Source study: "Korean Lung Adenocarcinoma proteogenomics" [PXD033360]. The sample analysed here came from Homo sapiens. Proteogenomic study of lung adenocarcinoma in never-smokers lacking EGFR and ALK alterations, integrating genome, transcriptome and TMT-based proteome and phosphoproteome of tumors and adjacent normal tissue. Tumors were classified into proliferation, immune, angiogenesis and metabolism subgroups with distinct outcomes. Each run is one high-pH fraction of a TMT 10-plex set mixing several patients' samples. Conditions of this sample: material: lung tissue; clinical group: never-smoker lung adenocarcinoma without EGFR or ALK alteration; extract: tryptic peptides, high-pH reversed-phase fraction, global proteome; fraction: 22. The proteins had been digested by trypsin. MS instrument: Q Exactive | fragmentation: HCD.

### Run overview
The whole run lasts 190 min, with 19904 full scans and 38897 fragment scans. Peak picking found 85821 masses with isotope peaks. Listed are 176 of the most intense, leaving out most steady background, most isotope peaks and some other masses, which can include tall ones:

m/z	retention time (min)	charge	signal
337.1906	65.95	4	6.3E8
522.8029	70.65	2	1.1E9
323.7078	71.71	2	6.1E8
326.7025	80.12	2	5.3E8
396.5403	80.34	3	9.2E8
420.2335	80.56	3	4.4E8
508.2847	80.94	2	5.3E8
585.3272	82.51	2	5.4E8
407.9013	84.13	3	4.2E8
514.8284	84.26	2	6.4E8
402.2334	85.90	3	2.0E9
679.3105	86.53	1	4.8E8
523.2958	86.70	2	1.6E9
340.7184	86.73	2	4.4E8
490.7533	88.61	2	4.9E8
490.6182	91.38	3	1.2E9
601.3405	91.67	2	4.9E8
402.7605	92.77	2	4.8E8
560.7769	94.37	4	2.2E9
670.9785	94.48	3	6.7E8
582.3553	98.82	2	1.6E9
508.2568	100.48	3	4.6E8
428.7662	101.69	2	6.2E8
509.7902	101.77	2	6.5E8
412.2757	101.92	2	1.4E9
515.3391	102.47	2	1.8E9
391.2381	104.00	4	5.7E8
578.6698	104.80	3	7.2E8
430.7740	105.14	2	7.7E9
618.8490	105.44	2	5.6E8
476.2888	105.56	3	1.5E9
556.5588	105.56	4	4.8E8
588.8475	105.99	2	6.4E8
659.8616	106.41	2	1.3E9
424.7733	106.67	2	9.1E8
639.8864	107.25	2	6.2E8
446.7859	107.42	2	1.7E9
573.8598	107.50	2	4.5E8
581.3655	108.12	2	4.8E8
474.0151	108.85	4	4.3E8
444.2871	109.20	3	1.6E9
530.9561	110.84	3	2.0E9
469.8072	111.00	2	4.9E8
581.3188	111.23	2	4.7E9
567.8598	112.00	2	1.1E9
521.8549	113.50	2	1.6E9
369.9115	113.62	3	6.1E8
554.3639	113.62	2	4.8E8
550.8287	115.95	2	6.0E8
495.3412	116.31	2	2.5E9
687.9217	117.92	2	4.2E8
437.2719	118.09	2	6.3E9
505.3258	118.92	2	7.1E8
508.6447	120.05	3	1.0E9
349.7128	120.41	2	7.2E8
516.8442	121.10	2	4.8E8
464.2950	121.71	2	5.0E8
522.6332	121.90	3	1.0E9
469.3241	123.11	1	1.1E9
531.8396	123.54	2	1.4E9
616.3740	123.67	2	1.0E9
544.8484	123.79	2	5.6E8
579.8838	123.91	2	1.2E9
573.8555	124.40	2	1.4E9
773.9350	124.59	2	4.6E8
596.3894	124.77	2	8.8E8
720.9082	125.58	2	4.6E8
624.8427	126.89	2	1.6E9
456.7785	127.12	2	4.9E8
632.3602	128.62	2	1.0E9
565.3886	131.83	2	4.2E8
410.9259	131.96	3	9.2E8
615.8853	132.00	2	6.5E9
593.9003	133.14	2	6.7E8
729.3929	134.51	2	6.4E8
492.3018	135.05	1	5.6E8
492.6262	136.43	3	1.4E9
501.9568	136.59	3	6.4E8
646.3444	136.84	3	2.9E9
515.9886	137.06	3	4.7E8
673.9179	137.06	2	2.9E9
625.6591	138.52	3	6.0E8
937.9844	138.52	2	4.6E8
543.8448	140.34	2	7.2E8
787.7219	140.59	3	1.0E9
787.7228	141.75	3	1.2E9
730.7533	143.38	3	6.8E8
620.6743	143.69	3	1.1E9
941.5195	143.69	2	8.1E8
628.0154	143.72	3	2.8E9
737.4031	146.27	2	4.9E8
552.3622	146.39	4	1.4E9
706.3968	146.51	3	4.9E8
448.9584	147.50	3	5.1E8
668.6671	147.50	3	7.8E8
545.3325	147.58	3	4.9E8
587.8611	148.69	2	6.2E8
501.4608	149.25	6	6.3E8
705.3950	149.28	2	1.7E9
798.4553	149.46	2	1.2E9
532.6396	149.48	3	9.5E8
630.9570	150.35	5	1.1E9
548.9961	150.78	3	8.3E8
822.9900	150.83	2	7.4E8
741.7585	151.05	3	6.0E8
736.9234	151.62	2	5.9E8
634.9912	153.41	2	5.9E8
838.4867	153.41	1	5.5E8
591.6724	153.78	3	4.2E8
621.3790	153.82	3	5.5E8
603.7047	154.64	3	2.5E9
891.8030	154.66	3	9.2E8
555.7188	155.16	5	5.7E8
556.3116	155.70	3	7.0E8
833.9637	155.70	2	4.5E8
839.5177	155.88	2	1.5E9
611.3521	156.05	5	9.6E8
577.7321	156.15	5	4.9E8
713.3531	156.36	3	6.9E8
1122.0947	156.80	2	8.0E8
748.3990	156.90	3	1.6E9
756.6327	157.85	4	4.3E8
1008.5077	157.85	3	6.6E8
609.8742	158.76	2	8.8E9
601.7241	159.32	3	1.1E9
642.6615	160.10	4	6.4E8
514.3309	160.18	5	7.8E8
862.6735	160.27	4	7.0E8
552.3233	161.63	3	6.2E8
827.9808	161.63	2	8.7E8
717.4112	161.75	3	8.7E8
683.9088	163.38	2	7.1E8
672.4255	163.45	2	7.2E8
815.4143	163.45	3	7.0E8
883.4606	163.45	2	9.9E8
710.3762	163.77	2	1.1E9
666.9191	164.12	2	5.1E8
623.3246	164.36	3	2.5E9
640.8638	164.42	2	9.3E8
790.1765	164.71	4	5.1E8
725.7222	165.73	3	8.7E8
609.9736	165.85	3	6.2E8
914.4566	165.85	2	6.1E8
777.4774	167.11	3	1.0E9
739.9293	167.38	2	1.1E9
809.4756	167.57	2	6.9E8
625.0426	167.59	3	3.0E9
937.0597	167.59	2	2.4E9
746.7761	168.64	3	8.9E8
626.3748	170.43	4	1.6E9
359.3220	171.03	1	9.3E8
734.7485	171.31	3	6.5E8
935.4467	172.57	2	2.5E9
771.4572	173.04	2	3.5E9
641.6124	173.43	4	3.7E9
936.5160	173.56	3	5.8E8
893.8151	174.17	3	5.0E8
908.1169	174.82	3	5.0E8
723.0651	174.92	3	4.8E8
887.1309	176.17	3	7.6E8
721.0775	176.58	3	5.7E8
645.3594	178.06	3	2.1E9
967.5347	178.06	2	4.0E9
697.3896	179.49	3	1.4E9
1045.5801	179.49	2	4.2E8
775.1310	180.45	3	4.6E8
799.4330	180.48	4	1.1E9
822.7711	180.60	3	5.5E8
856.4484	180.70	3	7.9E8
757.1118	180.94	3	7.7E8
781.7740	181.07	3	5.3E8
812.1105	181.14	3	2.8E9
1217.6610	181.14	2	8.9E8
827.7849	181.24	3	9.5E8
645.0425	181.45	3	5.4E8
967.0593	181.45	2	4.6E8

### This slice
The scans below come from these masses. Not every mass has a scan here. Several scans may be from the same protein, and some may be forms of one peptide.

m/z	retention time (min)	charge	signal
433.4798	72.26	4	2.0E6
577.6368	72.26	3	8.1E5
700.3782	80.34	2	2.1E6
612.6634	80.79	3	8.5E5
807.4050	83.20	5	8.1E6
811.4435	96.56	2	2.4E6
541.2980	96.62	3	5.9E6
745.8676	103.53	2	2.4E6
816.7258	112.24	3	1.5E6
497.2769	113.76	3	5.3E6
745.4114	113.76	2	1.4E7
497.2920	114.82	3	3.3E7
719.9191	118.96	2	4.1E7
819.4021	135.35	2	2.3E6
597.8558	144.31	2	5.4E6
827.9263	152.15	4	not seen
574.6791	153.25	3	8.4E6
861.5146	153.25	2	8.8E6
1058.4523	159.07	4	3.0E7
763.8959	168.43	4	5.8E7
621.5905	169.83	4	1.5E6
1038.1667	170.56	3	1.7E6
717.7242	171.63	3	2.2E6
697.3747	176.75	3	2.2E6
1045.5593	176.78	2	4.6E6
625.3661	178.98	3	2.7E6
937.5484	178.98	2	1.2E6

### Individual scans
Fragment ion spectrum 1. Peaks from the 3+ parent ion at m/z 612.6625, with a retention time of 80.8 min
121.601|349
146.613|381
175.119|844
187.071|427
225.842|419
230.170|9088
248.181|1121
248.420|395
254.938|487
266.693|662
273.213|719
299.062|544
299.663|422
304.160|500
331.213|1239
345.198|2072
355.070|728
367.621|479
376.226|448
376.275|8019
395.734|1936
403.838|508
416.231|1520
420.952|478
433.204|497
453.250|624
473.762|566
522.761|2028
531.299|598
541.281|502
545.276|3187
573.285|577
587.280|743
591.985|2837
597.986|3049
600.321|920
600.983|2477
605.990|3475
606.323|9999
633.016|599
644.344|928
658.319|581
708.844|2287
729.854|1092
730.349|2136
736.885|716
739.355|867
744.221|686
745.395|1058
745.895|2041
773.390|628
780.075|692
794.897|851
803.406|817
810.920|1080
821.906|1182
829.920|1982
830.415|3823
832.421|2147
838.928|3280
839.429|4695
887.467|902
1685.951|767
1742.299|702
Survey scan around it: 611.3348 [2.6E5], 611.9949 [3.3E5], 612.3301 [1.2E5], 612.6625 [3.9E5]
Matches:
1. [+229.1629]-DAEVERDEERK[+229.1629] via the M+2 peak	confident, 99%
Fragment assignments: y1 +K[+229.1629] 376.275 | y2 2+ +R 266.693 | y3 2+ +E 331.213 | y4 2+ +E 395.734 | y5 2+ +D 453.250 | y6 2+ +R 531.299 | y10 2+ 745.395 | b1 +[+229.1629]-D 345.198 | b2 +A 416.231 | b3 +E 545.276 | b4 +V 644.344 | b5 +E 773.390 | b7 2+ +RD 522.761 | b8 2+ +E 587.280 | b10 2+ +ER 729.854 | y10-NH3 2+ 736.885 | precursor-H2O 3+ 605.990 | precursor-NH3 3+ 606.323 | tag ion 230.170 | b10 2+ M+1 730.349 | y10 2+ M+1 745.895

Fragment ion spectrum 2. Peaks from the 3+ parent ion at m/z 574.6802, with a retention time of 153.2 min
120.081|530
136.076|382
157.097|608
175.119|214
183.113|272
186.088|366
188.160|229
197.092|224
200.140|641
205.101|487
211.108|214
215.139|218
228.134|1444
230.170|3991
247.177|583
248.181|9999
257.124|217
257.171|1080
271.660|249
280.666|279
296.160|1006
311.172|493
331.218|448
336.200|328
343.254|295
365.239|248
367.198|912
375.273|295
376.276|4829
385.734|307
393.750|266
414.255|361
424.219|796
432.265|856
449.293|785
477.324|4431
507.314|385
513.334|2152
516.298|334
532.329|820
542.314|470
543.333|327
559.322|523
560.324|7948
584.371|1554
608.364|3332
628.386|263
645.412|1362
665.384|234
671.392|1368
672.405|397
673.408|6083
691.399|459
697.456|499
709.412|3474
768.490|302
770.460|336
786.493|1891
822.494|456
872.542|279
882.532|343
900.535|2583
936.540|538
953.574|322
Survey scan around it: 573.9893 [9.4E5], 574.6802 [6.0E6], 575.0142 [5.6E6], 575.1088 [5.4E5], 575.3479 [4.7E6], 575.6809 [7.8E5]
Matches:
1. [+229.1629]-TTQIINITMTK[+229.1629]	confident, 99%
Fragment assignments: y1 +K[+229.1629] 376.276 | y2 +T 477.324 | y3 +M 608.364 | y4 +T 709.412 | y5 +I 822.494 | y6 +N 936.540 | b1 +[+229.1629]-T 331.218 | b2 +T 432.265 | b3 +Q 560.324 | b4 +I 673.408 | b5 +I 786.493 | b6 +N 900.535 | y4-H2O 691.399 | b2-H2O 414.255 | b3-H2O 542.314 | b6-H2O 882.532 | a3 532.329 | a4 645.412 | a6 872.542 | int IN-CO 200.140 | int IT 215.139 | int IN 228.134 | tag ion 230.170

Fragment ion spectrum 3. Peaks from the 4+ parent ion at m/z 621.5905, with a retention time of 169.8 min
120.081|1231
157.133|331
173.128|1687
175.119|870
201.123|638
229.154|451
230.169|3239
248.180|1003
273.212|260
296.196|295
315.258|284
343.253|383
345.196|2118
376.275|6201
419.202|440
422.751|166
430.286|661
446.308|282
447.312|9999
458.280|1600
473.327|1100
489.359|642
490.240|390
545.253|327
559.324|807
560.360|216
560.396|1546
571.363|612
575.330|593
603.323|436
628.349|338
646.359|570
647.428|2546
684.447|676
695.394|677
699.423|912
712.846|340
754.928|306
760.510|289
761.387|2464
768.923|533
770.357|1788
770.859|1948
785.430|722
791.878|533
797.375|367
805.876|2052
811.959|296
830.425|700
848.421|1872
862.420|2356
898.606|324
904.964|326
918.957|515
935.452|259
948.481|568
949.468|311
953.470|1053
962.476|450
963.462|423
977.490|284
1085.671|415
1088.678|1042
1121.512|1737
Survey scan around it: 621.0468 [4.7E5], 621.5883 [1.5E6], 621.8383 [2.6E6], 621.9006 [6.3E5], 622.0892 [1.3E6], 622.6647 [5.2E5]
Matches:
1. [+229.1629]-DITSDTSGDFRN[+0.9840]ALLSLAK[+229.1629]	confident, 98%
Fragment assignments: y1 +K[+229.1629] 376.275 | y2 +A 447.312 | y3 +L 560.396 | y4 +S 647.428 | y5 +L 760.510 | b1 +[+229.1629]-D 345.196 | b2 +I 458.280 | b3 +T 559.324 | b4 +S 646.359 | b5 +D 761.387 | b7 +TS 949.468 | b9 +GD 1121.512 | b11 2+ +FR 712.846 | b12 2+ +N[+0.9840] 770.357 | b13 2+ +A 805.876 | b15 2+ +LL 918.957 | b16 2+ +S 962.476 | b4-H2O 628.349 | b16-H2O 2+ 953.470 | a2 430.286 | int LS-CO 173.128 | int LS 201.123 | int DFR 419.202 | int FRN[+0.9840]A 490.240 | Imm-F 120.081 | tag ion 230.169 | b12 2+ M+1 770.859

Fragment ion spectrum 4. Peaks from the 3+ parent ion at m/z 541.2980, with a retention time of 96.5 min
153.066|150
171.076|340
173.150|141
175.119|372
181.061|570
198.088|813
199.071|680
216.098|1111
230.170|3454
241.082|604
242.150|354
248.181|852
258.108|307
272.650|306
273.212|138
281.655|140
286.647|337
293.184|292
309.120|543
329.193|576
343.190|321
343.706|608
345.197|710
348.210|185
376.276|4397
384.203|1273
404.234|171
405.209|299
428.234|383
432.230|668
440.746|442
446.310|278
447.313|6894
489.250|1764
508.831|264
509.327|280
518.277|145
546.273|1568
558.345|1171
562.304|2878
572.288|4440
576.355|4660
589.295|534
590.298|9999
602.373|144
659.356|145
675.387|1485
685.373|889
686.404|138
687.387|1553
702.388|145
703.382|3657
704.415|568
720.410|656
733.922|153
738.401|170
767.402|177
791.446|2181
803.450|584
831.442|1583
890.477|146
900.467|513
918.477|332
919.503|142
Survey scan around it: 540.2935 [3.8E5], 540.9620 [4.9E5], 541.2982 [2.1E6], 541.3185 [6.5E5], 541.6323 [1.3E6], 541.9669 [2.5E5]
Matches:
1. [+229.1629]-DSGTLQSQEAK[+229.1629]	confident, 99%
Fragment assignments: y1 +K[+229.1629] 376.276 | y2 +A 447.313 | y3 +E 576.355 | y4 +Q 704.415 | y5 +S 791.446 | y6 +Q 919.503 | b1 +[+229.1629]-D 345.197 | b2 +S 432.230 | b3 +G 489.250 | b4 +T 590.298 | b5 +L 703.382 | b6 +Q 831.442 | b7 +S 918.477 | y3-H2O 558.345 | y4-H2O 686.404 | y4-NH3 687.387 | y4-H2O 2+ 343.706 | b4-H2O 572.288 | b5-H2O 685.373 | b7-H2O 900.467 | a2 404.234 | a4 562.304 | a5 675.387 | a6 803.450 | a7 890.477 | int QS-H2O 198.088 | int QS 216.098 | int LQ 242.150 | int QE 258.108 | tag ion 230.170

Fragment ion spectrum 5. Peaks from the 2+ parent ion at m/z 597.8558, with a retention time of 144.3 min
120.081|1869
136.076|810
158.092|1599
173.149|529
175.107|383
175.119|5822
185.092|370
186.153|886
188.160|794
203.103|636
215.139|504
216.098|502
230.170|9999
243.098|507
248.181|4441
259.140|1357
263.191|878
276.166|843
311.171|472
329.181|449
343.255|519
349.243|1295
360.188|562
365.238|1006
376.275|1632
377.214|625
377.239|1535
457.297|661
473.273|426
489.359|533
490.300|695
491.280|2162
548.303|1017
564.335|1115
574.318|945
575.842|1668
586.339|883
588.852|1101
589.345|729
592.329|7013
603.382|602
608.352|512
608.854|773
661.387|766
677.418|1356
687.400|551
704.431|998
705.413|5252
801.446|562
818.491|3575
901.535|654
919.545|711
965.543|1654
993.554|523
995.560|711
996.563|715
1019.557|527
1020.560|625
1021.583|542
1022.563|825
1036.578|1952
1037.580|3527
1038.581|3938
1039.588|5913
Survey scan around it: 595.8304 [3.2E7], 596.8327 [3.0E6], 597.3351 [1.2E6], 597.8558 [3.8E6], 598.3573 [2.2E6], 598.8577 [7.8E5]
Matches:
1. [+229.1629]-FNTILTTR	confident, 99%
Fragment assignments: y1 +R 175.119 | y2 +T 276.166 | y3 +T 377.214 | y4 +L 490.300 | y5 +I 603.382 | y6 +T 704.431 | b1 +[+229.1629]-F 377.239 | b2 +N 491.280 | b3 +T 592.329 | b4 +I 705.413 | b5 +L 818.491 | b6 +T 919.545 | y1-NH3 158.092 | y2-NH3 259.140 | y3-NH3 360.188 | y7-NH3 801.446 | b2-H2O 473.273 | b3-H2O 574.318 | b4-H2O 687.400 | b6-H2O 901.535 | a1 349.243 | a3 564.335 | a4 677.418 | precursor-H2O 2+ 588.852 | precursor-NH3 2+ 589.345 | int TT-CO 175.107 | int TT-H2O 185.092 | int TT 203.103 | int TI 215.139 | int NT 216.098 | int NTI-H2O 311.171 | int NTI 329.181 | Imm-F 120.081 | tag ion 230.170

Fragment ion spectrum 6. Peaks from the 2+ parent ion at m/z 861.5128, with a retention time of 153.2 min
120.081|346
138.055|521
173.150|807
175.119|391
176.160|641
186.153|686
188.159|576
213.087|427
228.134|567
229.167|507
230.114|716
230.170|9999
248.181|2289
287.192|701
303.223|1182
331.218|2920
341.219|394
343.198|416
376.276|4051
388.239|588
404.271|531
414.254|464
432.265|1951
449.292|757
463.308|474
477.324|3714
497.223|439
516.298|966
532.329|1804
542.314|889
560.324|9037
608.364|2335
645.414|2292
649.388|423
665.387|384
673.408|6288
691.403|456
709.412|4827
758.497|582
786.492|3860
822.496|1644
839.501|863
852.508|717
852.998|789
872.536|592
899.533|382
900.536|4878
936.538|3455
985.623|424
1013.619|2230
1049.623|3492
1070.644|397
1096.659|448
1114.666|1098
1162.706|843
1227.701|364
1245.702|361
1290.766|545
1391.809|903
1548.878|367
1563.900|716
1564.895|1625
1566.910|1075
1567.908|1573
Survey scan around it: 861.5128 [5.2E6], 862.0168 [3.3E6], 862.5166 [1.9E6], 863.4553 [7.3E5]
Same neutral mass as scan 2, in a different charge state and at about the same time. Shared peaks include that scan's b5, b6, y1, y2, y3, y4, y5 and y6.
Matches:
1. [+229.1629]-TTQIINITMTK[+229.1629]	confident, 99%
Fragment assignments: y1 +K[+229.1629] 376.276 | y2 +T 477.324 | y3 +M 608.364 | y4 +T 709.412 | y5 +I 822.496 | y6 +N 936.538 | y7 +I 1049.623 | y8 +I 1162.706 | y9 +Q 1290.766 | y10 +T 1391.809 | b1 +[+229.1629]-T 331.218 | b2 +T 432.265 | b3 +Q 560.324 | b4 +I 673.408 | b5 +I 786.492 | b6 +N 900.536 | b7 +I 1013.619 | b8 +T 1114.666 | b9 +M 1245.702 | y4-H2O 691.403 | b2-H2O 414.254 | b3-H2O 542.314 | b8-H2O 1096.659 | b9-H2O 1227.701 | a1 303.223 | a2 404.271 | a3 532.329 | a4 645.414 | a5 758.497 | a6 872.536 | a7 985.623 | precursor-H2O 2+ 852.508 | precursor-NH3 2+ 852.998 | int IN 228.134 | int TQ 230.114 | int IIN 341.219 | int TQI 343.198 | tag ion 230.170

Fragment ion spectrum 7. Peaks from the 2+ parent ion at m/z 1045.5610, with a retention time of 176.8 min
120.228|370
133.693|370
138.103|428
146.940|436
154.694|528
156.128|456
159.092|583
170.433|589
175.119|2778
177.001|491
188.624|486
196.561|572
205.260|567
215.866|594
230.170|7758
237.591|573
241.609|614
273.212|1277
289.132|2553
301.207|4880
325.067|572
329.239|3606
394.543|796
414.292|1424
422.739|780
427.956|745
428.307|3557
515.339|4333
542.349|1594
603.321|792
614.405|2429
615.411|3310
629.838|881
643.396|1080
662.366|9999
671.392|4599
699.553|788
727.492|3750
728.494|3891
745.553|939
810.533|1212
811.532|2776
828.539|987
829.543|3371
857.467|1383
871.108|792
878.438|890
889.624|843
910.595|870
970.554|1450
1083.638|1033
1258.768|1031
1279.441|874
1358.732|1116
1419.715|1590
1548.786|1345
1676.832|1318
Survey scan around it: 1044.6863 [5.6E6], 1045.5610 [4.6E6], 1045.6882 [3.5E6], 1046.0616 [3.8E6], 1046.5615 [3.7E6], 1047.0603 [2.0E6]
Matches:
1. [+229.1629]-ALQEWILETDGVSLMR	confident, 99%
Fragment assignments: y1 +R 175.119 | y6 662.366 | y8 +TD 878.438 | y14 1676.832 | b1 +[+229.1629]-A 301.207 | b2 +L 414.292 | b3 +Q 542.349 | b4 +E 671.392 | b5 +W 857.467 | b6 +I 970.554 | b7 +L 1083.638 | y2-NH3 289.132 | a1 273.212 | a4 643.396 | Imm-W 159.092 | tag ion 230.170

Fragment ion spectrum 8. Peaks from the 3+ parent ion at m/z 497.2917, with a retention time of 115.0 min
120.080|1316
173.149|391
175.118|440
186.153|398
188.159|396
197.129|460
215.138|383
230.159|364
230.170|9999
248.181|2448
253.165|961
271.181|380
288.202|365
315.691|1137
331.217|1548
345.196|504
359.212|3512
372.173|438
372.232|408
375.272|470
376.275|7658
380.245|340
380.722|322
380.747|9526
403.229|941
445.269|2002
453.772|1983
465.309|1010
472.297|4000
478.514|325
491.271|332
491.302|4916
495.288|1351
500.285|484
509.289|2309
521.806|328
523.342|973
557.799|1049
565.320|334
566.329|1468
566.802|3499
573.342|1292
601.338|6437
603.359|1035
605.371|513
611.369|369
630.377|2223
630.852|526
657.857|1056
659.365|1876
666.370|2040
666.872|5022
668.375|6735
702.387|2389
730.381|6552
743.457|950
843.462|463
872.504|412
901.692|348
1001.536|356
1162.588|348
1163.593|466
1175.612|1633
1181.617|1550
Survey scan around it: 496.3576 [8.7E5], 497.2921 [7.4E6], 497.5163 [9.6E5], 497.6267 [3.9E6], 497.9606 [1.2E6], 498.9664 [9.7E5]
Matches:
1. [+229.1629]-ELEELRDK[+229.1629]	confident, 99%
Fragment assignments: y1 +K[+229.1629] 376.275 | y2 +D 491.302 | y4 2+ +LR 380.747 | y5 2+ +E 445.269 | y7 2+ +LE 566.329 | b1 +[+229.1629]-E 359.212 | b2 +L 472.297 | b3 +E 601.338 | b4 +E 730.381 | b5 +L 843.462 | b6 2+ +R 500.285 | b7 2+ +D 557.799 | y3-NH3 630.377 | y3-NH3 2+ 315.691 | y4-NH3 743.457 | y4-NH3 2+ 372.232 | y5-NH3 872.504 | y6-NH3 1001.536 | a1 331.217 | a3 573.342 | a4 702.387 | int LEE 372.173 | tag ion 230.170

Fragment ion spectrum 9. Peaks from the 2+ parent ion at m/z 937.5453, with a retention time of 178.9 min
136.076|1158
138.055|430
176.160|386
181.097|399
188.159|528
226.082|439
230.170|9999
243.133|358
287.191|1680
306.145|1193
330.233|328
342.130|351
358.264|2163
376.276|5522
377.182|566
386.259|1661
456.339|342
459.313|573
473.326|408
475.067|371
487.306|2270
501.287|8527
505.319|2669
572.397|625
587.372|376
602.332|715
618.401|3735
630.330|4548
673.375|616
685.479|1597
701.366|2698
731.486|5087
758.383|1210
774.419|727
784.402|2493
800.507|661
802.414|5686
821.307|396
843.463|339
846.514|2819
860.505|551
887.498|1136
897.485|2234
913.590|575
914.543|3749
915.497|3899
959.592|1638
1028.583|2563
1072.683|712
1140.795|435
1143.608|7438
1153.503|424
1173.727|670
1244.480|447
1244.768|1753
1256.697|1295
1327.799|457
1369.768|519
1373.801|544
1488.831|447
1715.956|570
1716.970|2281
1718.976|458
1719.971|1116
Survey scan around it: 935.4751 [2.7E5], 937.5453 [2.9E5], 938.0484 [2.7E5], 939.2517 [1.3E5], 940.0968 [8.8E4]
Matches:
1. [+229.1629]-GVDEATIIDILT[+27.9949]K[+229.1629]	fairly confident, 90%
Fragment assignments: y1 +K[+229.1629] 376.276 | y2 +T[+27.9949] 505.319 | y3 +L 618.401 | y4 +I 731.486 | y5 +D 846.514 | y6 +I 959.592 | y7 +I 1072.683 | y8 +T 1173.727 | y8 2+ 587.372 | y9 +A 1244.768 | y10 +E 1373.801 | y11 +D 1488.831 | b1 +[+229.1629]-G 287.191 | b2 +V 386.259 | b3 +D 501.287 | b4 +E 630.330 | b5 +A 701.366 | b6 +T 802.414 | b7 +I 915.497 | b8 +I 1028.583 | b9 +D 1143.608 | b10 +I 1256.697 | b11 +L 1369.768 | y2-H2O 487.306 | b6-H2O 784.402 | b7-H2O 897.485 | a2 358.264 | a4 602.332 | a5 673.375 | a6 774.419 | a7 887.498 | int LT[+27.9949] 243.133 | tag ion 230.170

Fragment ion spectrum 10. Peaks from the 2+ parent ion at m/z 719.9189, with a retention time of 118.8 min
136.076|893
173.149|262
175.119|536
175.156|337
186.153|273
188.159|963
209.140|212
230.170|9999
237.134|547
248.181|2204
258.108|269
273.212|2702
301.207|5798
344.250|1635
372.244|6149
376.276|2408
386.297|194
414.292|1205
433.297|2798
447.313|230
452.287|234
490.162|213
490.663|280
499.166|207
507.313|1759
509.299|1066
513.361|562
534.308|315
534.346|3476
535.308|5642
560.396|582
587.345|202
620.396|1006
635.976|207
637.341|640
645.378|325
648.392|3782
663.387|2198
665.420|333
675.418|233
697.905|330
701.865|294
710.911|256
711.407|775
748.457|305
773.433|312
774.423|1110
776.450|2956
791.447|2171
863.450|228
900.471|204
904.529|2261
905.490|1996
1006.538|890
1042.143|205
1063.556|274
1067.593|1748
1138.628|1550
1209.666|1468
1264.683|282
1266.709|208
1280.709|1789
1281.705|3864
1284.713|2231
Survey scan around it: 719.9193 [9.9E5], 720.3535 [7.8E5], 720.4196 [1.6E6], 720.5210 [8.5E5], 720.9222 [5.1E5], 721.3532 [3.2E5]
Matches:
1. [+229.1629]-AAYLQETGK[+229.1629]	confident, 99%
Fragment assignments: y1 +K[+229.1629] 376.276 | y2 +G 433.297 | y3 +T 534.346 | y4 +E 663.387 | y5 +Q 791.447 | y6 +L 904.529 | y7 +Y 1067.593 | y8 +A 1138.628 | b1 +[+229.1629]-A 301.207 | b2 +A 372.244 | b3 +Y 535.308 | b4 +L 648.392 | b5 +Q 776.450 | b6 +E 905.490 | b7 +T 1006.538 | b8 +G 1063.556 | y4-H2O 645.378 | y5-H2O 773.433 | y5-NH3 774.423 | a1 273.212 | a2 344.250 | a3 507.313 | a4 620.396 | a5 748.457 | precursor-H2O 2+ 710.911 | precursor-NH3 2+ 711.407 | int QE 258.108 | Imm-Y 136.076 | tag ion 230.170

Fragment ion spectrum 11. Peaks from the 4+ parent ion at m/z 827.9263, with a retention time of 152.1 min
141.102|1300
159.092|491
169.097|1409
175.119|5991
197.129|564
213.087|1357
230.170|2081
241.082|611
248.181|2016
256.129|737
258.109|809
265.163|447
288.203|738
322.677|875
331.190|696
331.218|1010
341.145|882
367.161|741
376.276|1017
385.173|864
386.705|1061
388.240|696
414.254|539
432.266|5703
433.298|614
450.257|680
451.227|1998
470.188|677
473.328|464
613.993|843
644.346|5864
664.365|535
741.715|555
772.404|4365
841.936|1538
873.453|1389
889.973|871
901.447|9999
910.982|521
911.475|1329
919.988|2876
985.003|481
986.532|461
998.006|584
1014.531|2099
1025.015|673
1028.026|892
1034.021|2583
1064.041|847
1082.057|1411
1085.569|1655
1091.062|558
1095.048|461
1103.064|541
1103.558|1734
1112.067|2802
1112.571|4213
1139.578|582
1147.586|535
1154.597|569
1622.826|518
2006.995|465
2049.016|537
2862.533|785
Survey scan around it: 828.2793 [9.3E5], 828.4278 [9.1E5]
Matches:
1. [+229.1629]-TTPDQELAPASEPVWERPWSVEEIRR via the M+1 peak	fairly confident, 90%
Fragment assignments: y1 +R 175.119 | y10 2+ 664.365 | y14 2+ 919.988 | y16 2+ +SE 1028.026 | y18 2+ +PA 1112.067 | y18 3+ 741.715 | y19 2+ +A 1147.586 | b1 +[+229.1629]-T 331.218 | b2 +T 432.266 | b4 +PD 644.346 | b5 +Q 772.404 | b6 +E 901.447 | b7 +L 1014.531 | b8 +A 1085.569 | y9-NH3 1154.597 | y14-H2O 2+ 910.982 | y14-NH3 2+ 911.475 | y18-H2O 2+ 1103.064 | y18-NH3 2+ 1103.558 | b2-H2O 414.254 | a6 873.453 | a7 986.532 | int AP-CO 141.102 | int AP 169.097 | int PV 197.129 | int PD 213.087 | int PAS 256.129 | int QE 258.109 | int PDQ 341.145 | int PASE 385.173 | int PDQE 470.188 | Imm-W 159.092 | tag ion 230.170 | y18 2+ M+1 1112.571

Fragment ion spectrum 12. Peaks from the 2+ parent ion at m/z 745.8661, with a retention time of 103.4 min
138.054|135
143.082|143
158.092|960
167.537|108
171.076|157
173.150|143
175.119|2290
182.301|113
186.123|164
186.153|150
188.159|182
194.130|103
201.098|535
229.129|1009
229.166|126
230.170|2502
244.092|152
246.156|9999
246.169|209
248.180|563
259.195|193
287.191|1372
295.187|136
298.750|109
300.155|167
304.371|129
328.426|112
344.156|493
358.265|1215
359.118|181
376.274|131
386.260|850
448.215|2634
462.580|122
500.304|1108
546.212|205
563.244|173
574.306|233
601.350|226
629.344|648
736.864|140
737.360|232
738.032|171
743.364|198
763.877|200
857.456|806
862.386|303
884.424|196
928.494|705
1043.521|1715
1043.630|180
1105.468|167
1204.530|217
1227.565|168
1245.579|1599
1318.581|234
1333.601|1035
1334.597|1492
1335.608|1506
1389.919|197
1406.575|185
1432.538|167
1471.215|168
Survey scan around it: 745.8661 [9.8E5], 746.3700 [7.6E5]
Matches:
1. [+229.1629]-GVNEDLADSDAR	confident, 99%
Fragment assignments: y1 +R 175.119 | y2 +A 246.156 | y4 +SD 448.215 | y5 +D 563.244 | y8 +DLA 862.386 | y10 +NE 1105.468 | b1 +[+229.1629]-G 287.191 | b2 +V 386.260 | b3 +N 500.304 | b4 +E 629.344 | b6 +DL 857.456 | b7 +A 928.494 | b8 +D 1043.521 | b10 +SD 1245.579 | y1-NH3 158.092 | y2-NH3 229.129 | y3-NH3 344.156 | y5-NH3 546.212 | b10-H2O 1227.565 | a1 259.195 | a2 358.265 | a4 601.350 | precursor-H2O 2+ 736.864 | precursor-NH3 2+ 737.360 | int NE 244.092 | int DLA 300.155 | int NED 359.118 | tag ion 230.170

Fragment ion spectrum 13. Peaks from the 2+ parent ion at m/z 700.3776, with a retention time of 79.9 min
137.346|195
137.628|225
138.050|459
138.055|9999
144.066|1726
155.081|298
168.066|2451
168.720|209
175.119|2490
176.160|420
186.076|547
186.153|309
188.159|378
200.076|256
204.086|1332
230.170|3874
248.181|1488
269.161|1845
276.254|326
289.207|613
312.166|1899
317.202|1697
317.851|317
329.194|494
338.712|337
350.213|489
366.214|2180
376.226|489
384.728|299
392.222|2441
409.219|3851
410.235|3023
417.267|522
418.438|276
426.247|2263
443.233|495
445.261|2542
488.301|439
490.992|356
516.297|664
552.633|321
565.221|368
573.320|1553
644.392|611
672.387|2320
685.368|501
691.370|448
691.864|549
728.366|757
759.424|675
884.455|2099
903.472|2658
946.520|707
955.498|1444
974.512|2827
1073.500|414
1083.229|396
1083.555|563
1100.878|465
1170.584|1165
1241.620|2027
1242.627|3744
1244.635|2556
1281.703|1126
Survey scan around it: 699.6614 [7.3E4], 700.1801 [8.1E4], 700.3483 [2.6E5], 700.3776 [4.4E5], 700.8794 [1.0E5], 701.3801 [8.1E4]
Matches:
1. [+229.1629]-SQAGVSSGAPPGR	confident, 99%
Fragment assignments: y1 +R 175.119 | y3 +PG 329.194 | y4 +P 426.247 | y8 728.366 | y10 +GV 884.455 | y11 +A 955.498 | y12 +Q 1083.555 | b1 +[+229.1629]-S 317.202 | b2 +Q 445.261 | b3 +A 516.297 | b4 +G 573.320 | b5 +V 672.387 | b6 +S 759.424 | b8 +SG 903.472 | b9 +A 974.512 | y3-NH3 312.166 | y4-NH3 409.219 | a1 289.207 | a2 417.267 | a3 488.301 | a5 644.392 | a9 946.520 | precursor-H2O 2+ 691.370 | precursor-NH3 2+ 691.864 | tag ion 230.170

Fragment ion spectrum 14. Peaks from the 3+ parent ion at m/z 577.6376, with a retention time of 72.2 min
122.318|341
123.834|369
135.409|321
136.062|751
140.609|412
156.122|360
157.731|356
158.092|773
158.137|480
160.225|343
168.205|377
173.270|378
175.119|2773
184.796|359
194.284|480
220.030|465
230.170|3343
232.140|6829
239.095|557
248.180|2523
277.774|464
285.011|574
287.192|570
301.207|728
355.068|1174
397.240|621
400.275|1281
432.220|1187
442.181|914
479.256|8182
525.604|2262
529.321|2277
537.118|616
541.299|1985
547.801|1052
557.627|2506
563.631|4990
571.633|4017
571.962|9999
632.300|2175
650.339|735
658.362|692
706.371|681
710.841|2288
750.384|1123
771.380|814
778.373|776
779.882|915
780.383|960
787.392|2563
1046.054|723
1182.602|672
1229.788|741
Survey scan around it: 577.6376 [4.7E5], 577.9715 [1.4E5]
Matches:
1. [+229.1629]-AVEERERAEAEGR	confident, 99%
Fragment assignments: y1 +R 175.119 | y2 +G 232.140 | y4 +AE 432.220 | y6 +AE 632.300 | b1 +[+229.1629]-A 301.207 | b2 +V 400.275 | b3 +E 529.321 | b4 +E 658.362 | b11 2+ 750.384 | y1-NH3 158.092 | y7-NH3 771.380 | b7-H2O 2+ 541.299 | precursor-H2O 3+ 571.633 | precursor-NH3 3+ 571.962 | tag ion 230.170

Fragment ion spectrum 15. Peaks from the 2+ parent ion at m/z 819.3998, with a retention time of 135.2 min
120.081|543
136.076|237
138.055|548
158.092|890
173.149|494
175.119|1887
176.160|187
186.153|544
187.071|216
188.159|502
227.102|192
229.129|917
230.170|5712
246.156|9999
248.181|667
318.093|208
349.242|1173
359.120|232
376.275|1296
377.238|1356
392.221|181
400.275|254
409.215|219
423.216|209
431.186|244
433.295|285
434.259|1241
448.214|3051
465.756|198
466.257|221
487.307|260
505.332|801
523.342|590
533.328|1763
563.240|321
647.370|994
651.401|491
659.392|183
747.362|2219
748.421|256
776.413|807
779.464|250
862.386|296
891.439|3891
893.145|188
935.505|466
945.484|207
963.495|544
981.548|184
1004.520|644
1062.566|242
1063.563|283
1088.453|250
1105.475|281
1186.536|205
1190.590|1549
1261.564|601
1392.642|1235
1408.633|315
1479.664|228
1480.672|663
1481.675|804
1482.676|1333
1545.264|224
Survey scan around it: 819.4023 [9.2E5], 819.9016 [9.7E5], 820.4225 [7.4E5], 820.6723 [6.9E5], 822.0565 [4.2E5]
Relative to scan 12, the neutral mass is about 147.07 Da heavier. Recurring here: that scan's y1, y2, y4, y5, y8 and y10. Shifted by that mass: that scan's b1 to 434.259 (b2 here), b2 to 533.328 (b3 here), b3 to 647.370 (b4 here), b4 to 776.413 (b5 here), b6 to 1004.520 (b7 here).
Matches:
1. [+229.1629]-FGVNEDLADSDAR	confident, 99%
Fragment assignments: y1 +R 175.119 | y2 +A 246.156 | y4 +SD 448.214 | y5 +D 563.240 | y7 +LA 747.362 | y8 +D 862.386 | y10 +NE 1105.475 | y12 +GV 1261.564 | b1 +[+229.1629]-F 377.238 | b2 +G 434.259 | b3 +V 533.328 | b4 +N 647.370 | b5 +E 776.413 | b6 +D 891.439 | b7 +L 1004.520 | b9 +AD 1190.590 | b11 +SD 1392.642 | y1-NH3 158.092 | y2-NH3 229.129 | y4-NH3 431.186 | y10-NH3 1088.453 | y11-H2O 1186.536 | a1 349.242 | a3 505.332 | a5 748.421 | int AD 187.071 | int DSD 318.093 | int NED 359.120 | Imm-F 120.081 | tag ion 230.170

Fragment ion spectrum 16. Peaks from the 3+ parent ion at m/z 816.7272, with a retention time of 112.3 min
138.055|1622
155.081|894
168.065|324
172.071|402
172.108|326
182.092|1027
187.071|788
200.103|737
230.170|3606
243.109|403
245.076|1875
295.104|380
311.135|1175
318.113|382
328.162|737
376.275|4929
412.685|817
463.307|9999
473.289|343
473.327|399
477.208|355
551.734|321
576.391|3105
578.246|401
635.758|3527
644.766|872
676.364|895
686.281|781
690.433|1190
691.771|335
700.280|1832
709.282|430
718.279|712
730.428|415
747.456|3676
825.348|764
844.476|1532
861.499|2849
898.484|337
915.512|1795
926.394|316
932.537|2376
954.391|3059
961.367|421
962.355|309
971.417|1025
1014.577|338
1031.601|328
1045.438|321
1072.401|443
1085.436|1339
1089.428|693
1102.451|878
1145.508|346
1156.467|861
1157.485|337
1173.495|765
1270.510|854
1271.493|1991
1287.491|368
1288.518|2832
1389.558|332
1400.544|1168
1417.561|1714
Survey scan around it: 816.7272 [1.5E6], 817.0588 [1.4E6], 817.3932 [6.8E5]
Matches:
1. QAQQDRDEMADEVANGNLSK[+229.1629]	confident, 99%
Fragment assignments: y1 +K[+229.1629] 376.275 | y2 +S 463.307 | y3 +L 576.391 | y4 +N 690.433 | y5 +G 747.456 | y6 +N 861.499 | y7 +A 932.537 | y8 +V 1031.601 | b2 +QA 200.103 | b3 +Q 328.162 | b8 971.417 | b9 +M 1102.451 | b9 2+ 551.734 | b10 +A 1173.495 | b11 +D 1288.518 | b11 2+ 644.766 | b12 +E 1417.561 | b12 2+ 709.282 | y5-NH3 730.428 | y6-NH3 844.476 | y7-NH3 915.512 | y8-NH3 1014.577 | b2-H2O 182.092 | b3-NH3 311.135 | b7-NH3 825.348 | b7-H2O 2+ 412.685 | b8-NH3 954.391 | b8-H2O 2+ 477.208 | b9-NH3 1085.436 | b10-NH3 1156.467 | b10-H2O 2+ 578.246 | b11-H2O 1270.510 | b11-NH3 1271.493 | b11-H2O 2+ 635.758 | b12-NH3 1400.544 | b12-H2O 2+ 700.280 | a2 172.108 | int NG 172.071 | int AD 187.071 | int ANG 243.109 | int DE 245.076 | int MAD 318.113 | tag ion 230.170

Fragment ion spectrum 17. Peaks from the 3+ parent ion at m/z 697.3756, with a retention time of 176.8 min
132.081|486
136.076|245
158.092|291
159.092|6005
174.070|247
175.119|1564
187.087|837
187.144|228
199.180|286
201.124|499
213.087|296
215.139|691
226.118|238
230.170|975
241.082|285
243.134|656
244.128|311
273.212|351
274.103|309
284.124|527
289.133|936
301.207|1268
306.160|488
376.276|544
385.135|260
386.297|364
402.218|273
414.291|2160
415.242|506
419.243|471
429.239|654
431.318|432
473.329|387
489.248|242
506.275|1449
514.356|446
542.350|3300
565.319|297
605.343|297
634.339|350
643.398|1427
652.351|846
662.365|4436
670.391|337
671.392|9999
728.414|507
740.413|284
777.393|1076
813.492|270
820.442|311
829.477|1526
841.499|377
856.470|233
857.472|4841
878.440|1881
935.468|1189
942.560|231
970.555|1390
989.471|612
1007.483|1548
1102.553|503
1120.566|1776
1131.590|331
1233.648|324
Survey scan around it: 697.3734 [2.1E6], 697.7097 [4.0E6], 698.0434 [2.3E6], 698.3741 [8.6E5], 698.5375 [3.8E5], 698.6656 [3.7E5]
The same neutral mass as scan 7, in a different charge state and at about the same time. Recurring here: that scan's b2, b3, b4, b5, b6, y1, y6 and y8.
Matches:
1. [+229.1629]-ALQEWILETDGVSLMR	confident, 99%
Fragment assignments: y1 +R 175.119 | y2 +M 306.160 | y3 +L 419.243 | y4 +S 506.275 | y5 +V 605.343 | y6 +G 662.365 | y7 +D 777.393 | y8 +T 878.440 | y9 +E 1007.483 | y10 +L 1120.566 | y11 +I 1233.648 | b1 +[+229.1629]-A 301.207 | b2 +L 414.291 | b3 +Q 542.350 | b4 +E 671.392 | b5 +W 857.472 | b6 +I 970.555 | y1-NH3 158.092 | y2-NH3 289.133 | y3-NH3 402.218 | y4-NH3 489.248 | y9-H2O 989.471 | y10-H2O 1102.553 | a1 273.212 | a2 386.297 | a3 514.356 | a4 643.398 | a5 829.477 | a6 942.560 | int SL 201.124 | int LE-CO 215.139 | int GVS-H2O 226.118 | int LE 243.134 | int GVS 244.128 | int TDG 274.103 | Imm-W 159.092 | tag ion 230.170

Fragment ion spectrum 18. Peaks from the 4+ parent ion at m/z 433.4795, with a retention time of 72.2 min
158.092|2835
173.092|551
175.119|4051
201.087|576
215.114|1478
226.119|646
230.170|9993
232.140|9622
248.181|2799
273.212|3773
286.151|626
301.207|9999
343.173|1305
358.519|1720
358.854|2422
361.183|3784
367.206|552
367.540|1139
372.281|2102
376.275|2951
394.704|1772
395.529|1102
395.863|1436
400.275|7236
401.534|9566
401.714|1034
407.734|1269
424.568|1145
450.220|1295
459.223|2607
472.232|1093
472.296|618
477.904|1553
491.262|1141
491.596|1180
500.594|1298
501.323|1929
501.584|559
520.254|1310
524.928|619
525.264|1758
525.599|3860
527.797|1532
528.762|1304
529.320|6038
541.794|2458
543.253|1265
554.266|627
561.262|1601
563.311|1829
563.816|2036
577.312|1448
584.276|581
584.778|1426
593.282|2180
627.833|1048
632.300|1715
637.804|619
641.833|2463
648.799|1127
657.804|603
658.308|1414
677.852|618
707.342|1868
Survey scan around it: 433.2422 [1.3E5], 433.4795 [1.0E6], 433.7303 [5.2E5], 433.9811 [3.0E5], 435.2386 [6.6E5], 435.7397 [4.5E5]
Same neutral mass as scan 14, at another charge and at about the same time. Recurring here: scan 14's b1, b2, b3, y1, y2 and y6.
Matches:
1. [+229.1629]-AVEERERAEAEGR	confident, 99%
Fragment assignments: y1 +R 175.119 | y2 +G 232.140 | y3 +E 361.183 | y5 +EA 561.262 | y6 +A 632.300 | y7 2+ +R 394.704 | y8 2+ +E 459.223 | y9 3+ +R 358.519 | y10 3+ +E 401.534 | b1 +[+229.1629]-A 301.207 | b2 +V 400.275 | b3 +E 529.320 | b5 2+ +ER 407.734 | b7 3+ +ER 367.206 | b11 3+ 500.594 | y1-NH3 158.092 | y2-NH3 215.114 | y3-H2O 343.173 | y5-H2O 543.253 | y8-H2O 2+ 450.220 | y9-NH3 2+ 528.762 | y10-NH3 2+ 593.282 | y11-NH3 2+ 657.804 | y12-NH3 2+ 707.342 | b7-NH3 2+ 541.794 | b8-NH3 2+ 577.312 | b9-NH3 2+ 641.833 | a1 273.212 | a2 372.281 | a3 501.323 | int AE-CO 173.092 | int AE 201.087 | int ER 286.151 | tag ion 230.170

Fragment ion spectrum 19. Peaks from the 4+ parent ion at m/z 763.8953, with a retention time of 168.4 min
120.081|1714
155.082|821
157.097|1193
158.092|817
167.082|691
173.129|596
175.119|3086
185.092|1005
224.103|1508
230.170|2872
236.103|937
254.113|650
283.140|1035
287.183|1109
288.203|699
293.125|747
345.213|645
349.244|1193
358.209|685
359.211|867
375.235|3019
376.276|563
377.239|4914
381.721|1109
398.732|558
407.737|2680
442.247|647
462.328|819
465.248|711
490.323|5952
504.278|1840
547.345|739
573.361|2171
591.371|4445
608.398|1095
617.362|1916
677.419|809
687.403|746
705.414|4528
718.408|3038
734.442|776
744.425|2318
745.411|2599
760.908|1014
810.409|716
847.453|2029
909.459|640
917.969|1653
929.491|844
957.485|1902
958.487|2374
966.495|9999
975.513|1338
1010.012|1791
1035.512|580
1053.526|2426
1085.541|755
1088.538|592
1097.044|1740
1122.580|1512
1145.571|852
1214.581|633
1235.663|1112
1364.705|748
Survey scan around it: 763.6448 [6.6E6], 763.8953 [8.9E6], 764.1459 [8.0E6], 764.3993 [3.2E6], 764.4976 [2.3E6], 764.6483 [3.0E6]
Matches:
1. [+229.1629]-FLTNGPSSSPGQERELFQETLESLR via the M+1 peak	confident, 99%
Fragment assignments: y1 +R 175.119 | y2 +L 288.203 | y3 +S 375.235 | y4 +E 504.278 | y5 +L 617.362 | y6 +T 718.408 | y7 +E 847.453 | y8 +Q 975.513 | y9 +F 1122.580 | y10 +L 1235.663 | y11 +E 1364.705 | y12 2+ +R 760.908 | y15 2+ +GQE 917.969 | y16 2+ +P 966.495 | y17 2+ +S 1010.012 | y18 2+ +S 1053.526 | y19 2+ +S 1097.044 | y20 2+ +P 1145.571 | b1 +[+229.1629]-F 377.239 | b2 +L 490.323 | b3 +T 591.371 | b4 +N 705.414 | y1-NH3 158.092 | y3-NH3 358.209 | y8-NH3 958.487 | y15-NH3 2+ 909.459 | y19-NH3 2+ 1088.538 | b3-H2O 573.361 | b4-H2O 687.403 | b5-H2O 744.425 | b5-NH3 745.411 | b7-NH3 929.491 | a1 349.244 | a2 462.328 | a4 677.419 | int GP 155.082 | int PS-CO 157.097 | int PS-H2O 167.082 | int PS 185.092 | int PGQ 283.140 | Imm-F 120.081 | tag ion 230.170

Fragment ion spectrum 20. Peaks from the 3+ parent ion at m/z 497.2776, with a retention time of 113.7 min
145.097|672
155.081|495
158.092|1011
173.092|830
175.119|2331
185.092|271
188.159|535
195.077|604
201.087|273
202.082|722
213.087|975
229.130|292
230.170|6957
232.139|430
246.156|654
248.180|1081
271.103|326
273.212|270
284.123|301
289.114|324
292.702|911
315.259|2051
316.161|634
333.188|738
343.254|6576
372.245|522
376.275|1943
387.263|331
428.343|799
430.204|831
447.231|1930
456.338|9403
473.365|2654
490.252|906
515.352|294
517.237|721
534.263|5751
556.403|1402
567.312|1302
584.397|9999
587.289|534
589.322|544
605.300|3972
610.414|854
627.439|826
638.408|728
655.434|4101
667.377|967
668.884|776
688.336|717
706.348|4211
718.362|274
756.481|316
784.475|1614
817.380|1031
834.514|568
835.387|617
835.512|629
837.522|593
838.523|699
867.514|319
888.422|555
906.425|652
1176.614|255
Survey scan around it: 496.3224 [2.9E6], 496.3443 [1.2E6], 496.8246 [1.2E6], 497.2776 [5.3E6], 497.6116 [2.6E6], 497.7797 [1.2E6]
Matches:
1. [+229.1629]-LLQAETASNSAR	confident, 99%
Fragment assignments: y1 +R 175.119 | y2 +A 246.156 | y3 +S 333.188 | y4 +N 447.231 | y5 +S 534.263 | y6 +A 605.300 | y7 +T 706.348 | y8 +E 835.387 | y9 +A 906.425 | b1 +[+229.1629]-L 343.254 | b2 +L 456.338 | b3 +Q 584.397 | b4 +A 655.434 | b5 +E 784.475 | y1-NH3 158.092 | y2-NH3 229.130 | y3-NH3 316.161 | y4-NH3 430.204 | y5-NH3 517.237 | y6-H2O 587.289 | y7-H2O 688.336 | y8-H2O 817.380 | y9-H2O 888.422 | b4-NH3 638.408 | b6-H2O 867.514 | a1 315.259 | a2 428.343 | a3 556.403 | a4 627.439 | a5 756.481 | int TA-CO 145.097 | int TA-H2O 155.081 | int TA 173.092 | int AE 201.087 | int SN 202.082 | int SNS-H2O 271.103 | int SNS 289.114 | tag ion 230.170

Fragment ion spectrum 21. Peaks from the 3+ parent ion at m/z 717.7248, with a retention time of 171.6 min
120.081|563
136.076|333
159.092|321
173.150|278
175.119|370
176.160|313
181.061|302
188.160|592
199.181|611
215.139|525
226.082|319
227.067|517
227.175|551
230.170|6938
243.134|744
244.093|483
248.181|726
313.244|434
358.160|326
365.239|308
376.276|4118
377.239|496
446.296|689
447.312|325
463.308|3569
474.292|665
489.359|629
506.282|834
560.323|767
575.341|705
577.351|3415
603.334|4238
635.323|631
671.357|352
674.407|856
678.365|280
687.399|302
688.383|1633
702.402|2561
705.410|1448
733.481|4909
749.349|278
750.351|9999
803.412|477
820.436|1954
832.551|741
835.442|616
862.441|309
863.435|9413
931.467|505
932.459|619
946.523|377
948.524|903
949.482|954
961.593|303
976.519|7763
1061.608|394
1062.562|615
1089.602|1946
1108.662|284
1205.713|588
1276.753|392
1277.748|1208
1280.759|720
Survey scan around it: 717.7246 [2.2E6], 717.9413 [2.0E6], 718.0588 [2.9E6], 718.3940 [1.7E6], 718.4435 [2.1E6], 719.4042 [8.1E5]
Matches:
1. [+229.1629]-FEEDLLLLEDQNSK[+229.1629]	confident, 99%
Fragment assignments: y1 +K[+229.1629] 376.276 | y2 +S 463.308 | y3 +N 577.351 | y4 +Q 705.410 | y5 +D 820.436 | y6 +E 949.482 | y7 +L 1062.562 | b1 +[+229.1629]-F 377.239 | b2 +E 506.282 | b3 +E 635.323 | b4 +D 750.351 | b5 +L 863.435 | b6 +L 976.519 | b7 +L 1089.602 | y3-NH3 560.323 | y4-H2O 687.399 | y4-NH3 688.383 | y5-NH3 803.412 | y6-H2O 931.467 | y6-NH3 932.459 | a5 835.442 | a6 948.524 | a7 1061.608 | int LL-CO 199.181 | int LE-CO 215.139 | int LL 227.175 | int LE 243.134 | int DQ 244.093 | int EDL 358.160 | Imm-F 120.081 | tag ion 230.170

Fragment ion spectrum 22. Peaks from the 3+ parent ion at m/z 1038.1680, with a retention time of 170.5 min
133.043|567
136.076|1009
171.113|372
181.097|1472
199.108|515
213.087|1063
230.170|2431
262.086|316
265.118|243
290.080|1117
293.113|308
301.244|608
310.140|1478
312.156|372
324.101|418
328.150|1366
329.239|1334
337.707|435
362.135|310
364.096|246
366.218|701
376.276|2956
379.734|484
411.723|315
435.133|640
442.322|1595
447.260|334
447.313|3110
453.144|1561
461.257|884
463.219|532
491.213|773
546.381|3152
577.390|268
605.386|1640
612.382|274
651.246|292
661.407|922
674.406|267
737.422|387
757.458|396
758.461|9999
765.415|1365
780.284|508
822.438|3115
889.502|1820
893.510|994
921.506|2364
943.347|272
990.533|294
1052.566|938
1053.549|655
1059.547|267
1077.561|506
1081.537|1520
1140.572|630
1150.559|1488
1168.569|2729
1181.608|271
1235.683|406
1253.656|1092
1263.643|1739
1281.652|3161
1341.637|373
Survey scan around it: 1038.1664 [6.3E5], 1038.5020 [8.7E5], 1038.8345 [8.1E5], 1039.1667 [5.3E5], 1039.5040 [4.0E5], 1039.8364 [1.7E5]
Matches:
1. [+229.1629]-VLYC[+57.0215]GVC[+57.0215]SLPTEYC[+57.0215]EYMPDVAK[+229.1629]	confident, 99%
Fragment assignments: y1 +K[+229.1629] 376.276 | y2 +A 447.313 | y3 +V 546.381 | y4 +D 661.407 | y5 +P 758.461 | y5 2+ 379.734 | y6 +M 889.502 | y7 +Y 1052.566 | y8 +E 1181.608 | y9 +C[+57.0215] 1341.637 | b1 +[+229.1629]-V 329.239 | b2 +L 442.322 | b3 +Y 605.386 | b4 +C[+57.0215] 765.415 | b5 +G 822.438 | b6 +V 921.506 | b7 +C[+57.0215] 1081.537 | b8 +S 1168.569 | b9 +L 1281.652 | b8-H2O 1150.559 | b9-H2O 1263.643 | a1 301.244 | a3 577.390 | a4 737.422 | a6 893.510 | a7 1053.549 | a8 1140.572 | a9 1253.656 | int VA 171.113 | int PT-H2O 181.097 | int PT 199.108 | int PD 213.087 | int C[+57.0215]E-CO 262.086 | int EY-CO 265.118 | int C[+57.0215]E 290.080 | int EY 293.113 | int PTE-H2O 310.140 | int PDV 312.156 | int YC[+57.0215] 324.101 | int PTE 328.150 | int EYC[+57.0215]-H2O 435.133 | int EYC[+57.0215] 453.144 | int PTEY 491.213 | int PTEYC[+57.0215] 651.246 | int PTEYC[+57.0215]E 780.284 | Imm-C(cam) 133.043 | Imm-Y 136.076 | tag ion 230.170

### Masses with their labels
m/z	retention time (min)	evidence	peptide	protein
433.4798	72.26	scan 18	[+229.1629]-AVEERERAEAEGR	MYH14
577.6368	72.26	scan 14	[+229.1629]-AVEERERAEAEGR	MYH14
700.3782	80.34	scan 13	[+229.1629]-SQAGVSSGAPPGR	NUMA1
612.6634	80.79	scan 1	[+229.1629]-DAEVERDEERK[+229.1629] via the M+2 peak	MYH14
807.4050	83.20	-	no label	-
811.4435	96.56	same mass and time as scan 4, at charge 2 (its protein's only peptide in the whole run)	[+229.1629]-DSGTLQSQEAK[+229.1629]	WASHC2A (or a close relative) (rests on one peptide)
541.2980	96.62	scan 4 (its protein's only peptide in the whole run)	[+229.1629]-DSGTLQSQEAK[+229.1629]	WASHC2A (or a close relative) (rests on one peptide)
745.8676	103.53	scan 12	[+229.1629]-GVNEDLADSDAR	ANXA1
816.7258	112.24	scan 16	QAQQDRDEMADEVANGNLSK[+229.1629]	MYH14
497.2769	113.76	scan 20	[+229.1629]-LLQAETASNSAR	NUMA1
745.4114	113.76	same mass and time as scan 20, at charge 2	[+229.1629]-LLQAETASNSAR	NUMA1
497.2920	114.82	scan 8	[+229.1629]-ELEELRDK[+229.1629]	NUMA1
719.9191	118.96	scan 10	[+229.1629]-AAYLQETGK[+229.1629]	ANXA1
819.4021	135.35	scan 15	[+229.1629]-FGVNEDLADSDAR	ANXA1
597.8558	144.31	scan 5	[+229.1629]-FNTILTTR	ANXA1
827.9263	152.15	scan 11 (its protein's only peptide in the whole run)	[+229.1629]-TTPDQELAPASEPVWERPWSVEEIRR via the M+1 peak	WASHC2A (rests on one peptide)
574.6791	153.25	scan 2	[+229.1629]-TTQIINITMTK[+229.1629]	NUMA1
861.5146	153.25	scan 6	[+229.1629]-TTQIINITMTK[+229.1629]	NUMA1
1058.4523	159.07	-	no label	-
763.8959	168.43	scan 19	[+229.1629]-FLTNGPSSSPGQERELFQETLESLR via the M+1 peak	MYH14
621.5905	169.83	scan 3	[+229.1629]-DITSDTSGDFRN[+0.9840]ALLSLAK[+229.1629]	ANXA1
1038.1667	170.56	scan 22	[+229.1629]-VLYC[+57.0215]GVC[+57.0215]SLPTEYC[+57.0215]EYMPDVAK[+229.1629]	DENR
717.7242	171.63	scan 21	[+229.1629]-FEEDLLLLEDQNSK[+229.1629]	MYH14
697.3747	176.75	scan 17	[+229.1629]-ALQEWILETDGVSLMR	POLR2A
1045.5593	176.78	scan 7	[+229.1629]-ALQEWILETDGVSLMR	POLR2A
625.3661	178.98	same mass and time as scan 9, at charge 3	[+229.1629]-GVDEATIIDILT[+27.9949]K[+229.1629]	ANXA1
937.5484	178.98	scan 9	[+229.1629]-GVDEATIIDILT[+27.9949]K[+229.1629]	ANXA1

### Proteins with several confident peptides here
- Scans 1, 14, 16, 18, 19 and 21: 5 peptides of Myosin-14 (MYH14, Q7Z406). These scans cover residues 329-353, 1000-1013, 1484-1496, 1617-1627 and 1722-1741 of its 1995 residues.
- Scans 2, 6, 8, 13 and 20: 4 peptides of Nuclear mitotic apparatus protein 1 (NUMA1, Q14980). These scans cover residues 277-284, 1271-1282, 1811-1821 and 1887-1899 of its 2115 residues.
- Scans 3, 5, 9, 10, 12 and 15: 6 peptides of Annexin A1 (ANXA1, P04083). These scans cover residues 59-71, 82-90, 167-185, 192-204 and 221-228 of its 346 residues.
- Scans 4 and 11: 2 peptides of WASH complex subunit 2A (WASHC2A, Q641Q2). These scans cover residues 5-30 and 647-657 of its 1341 residues. 1 of the peptides could also come from a close relative.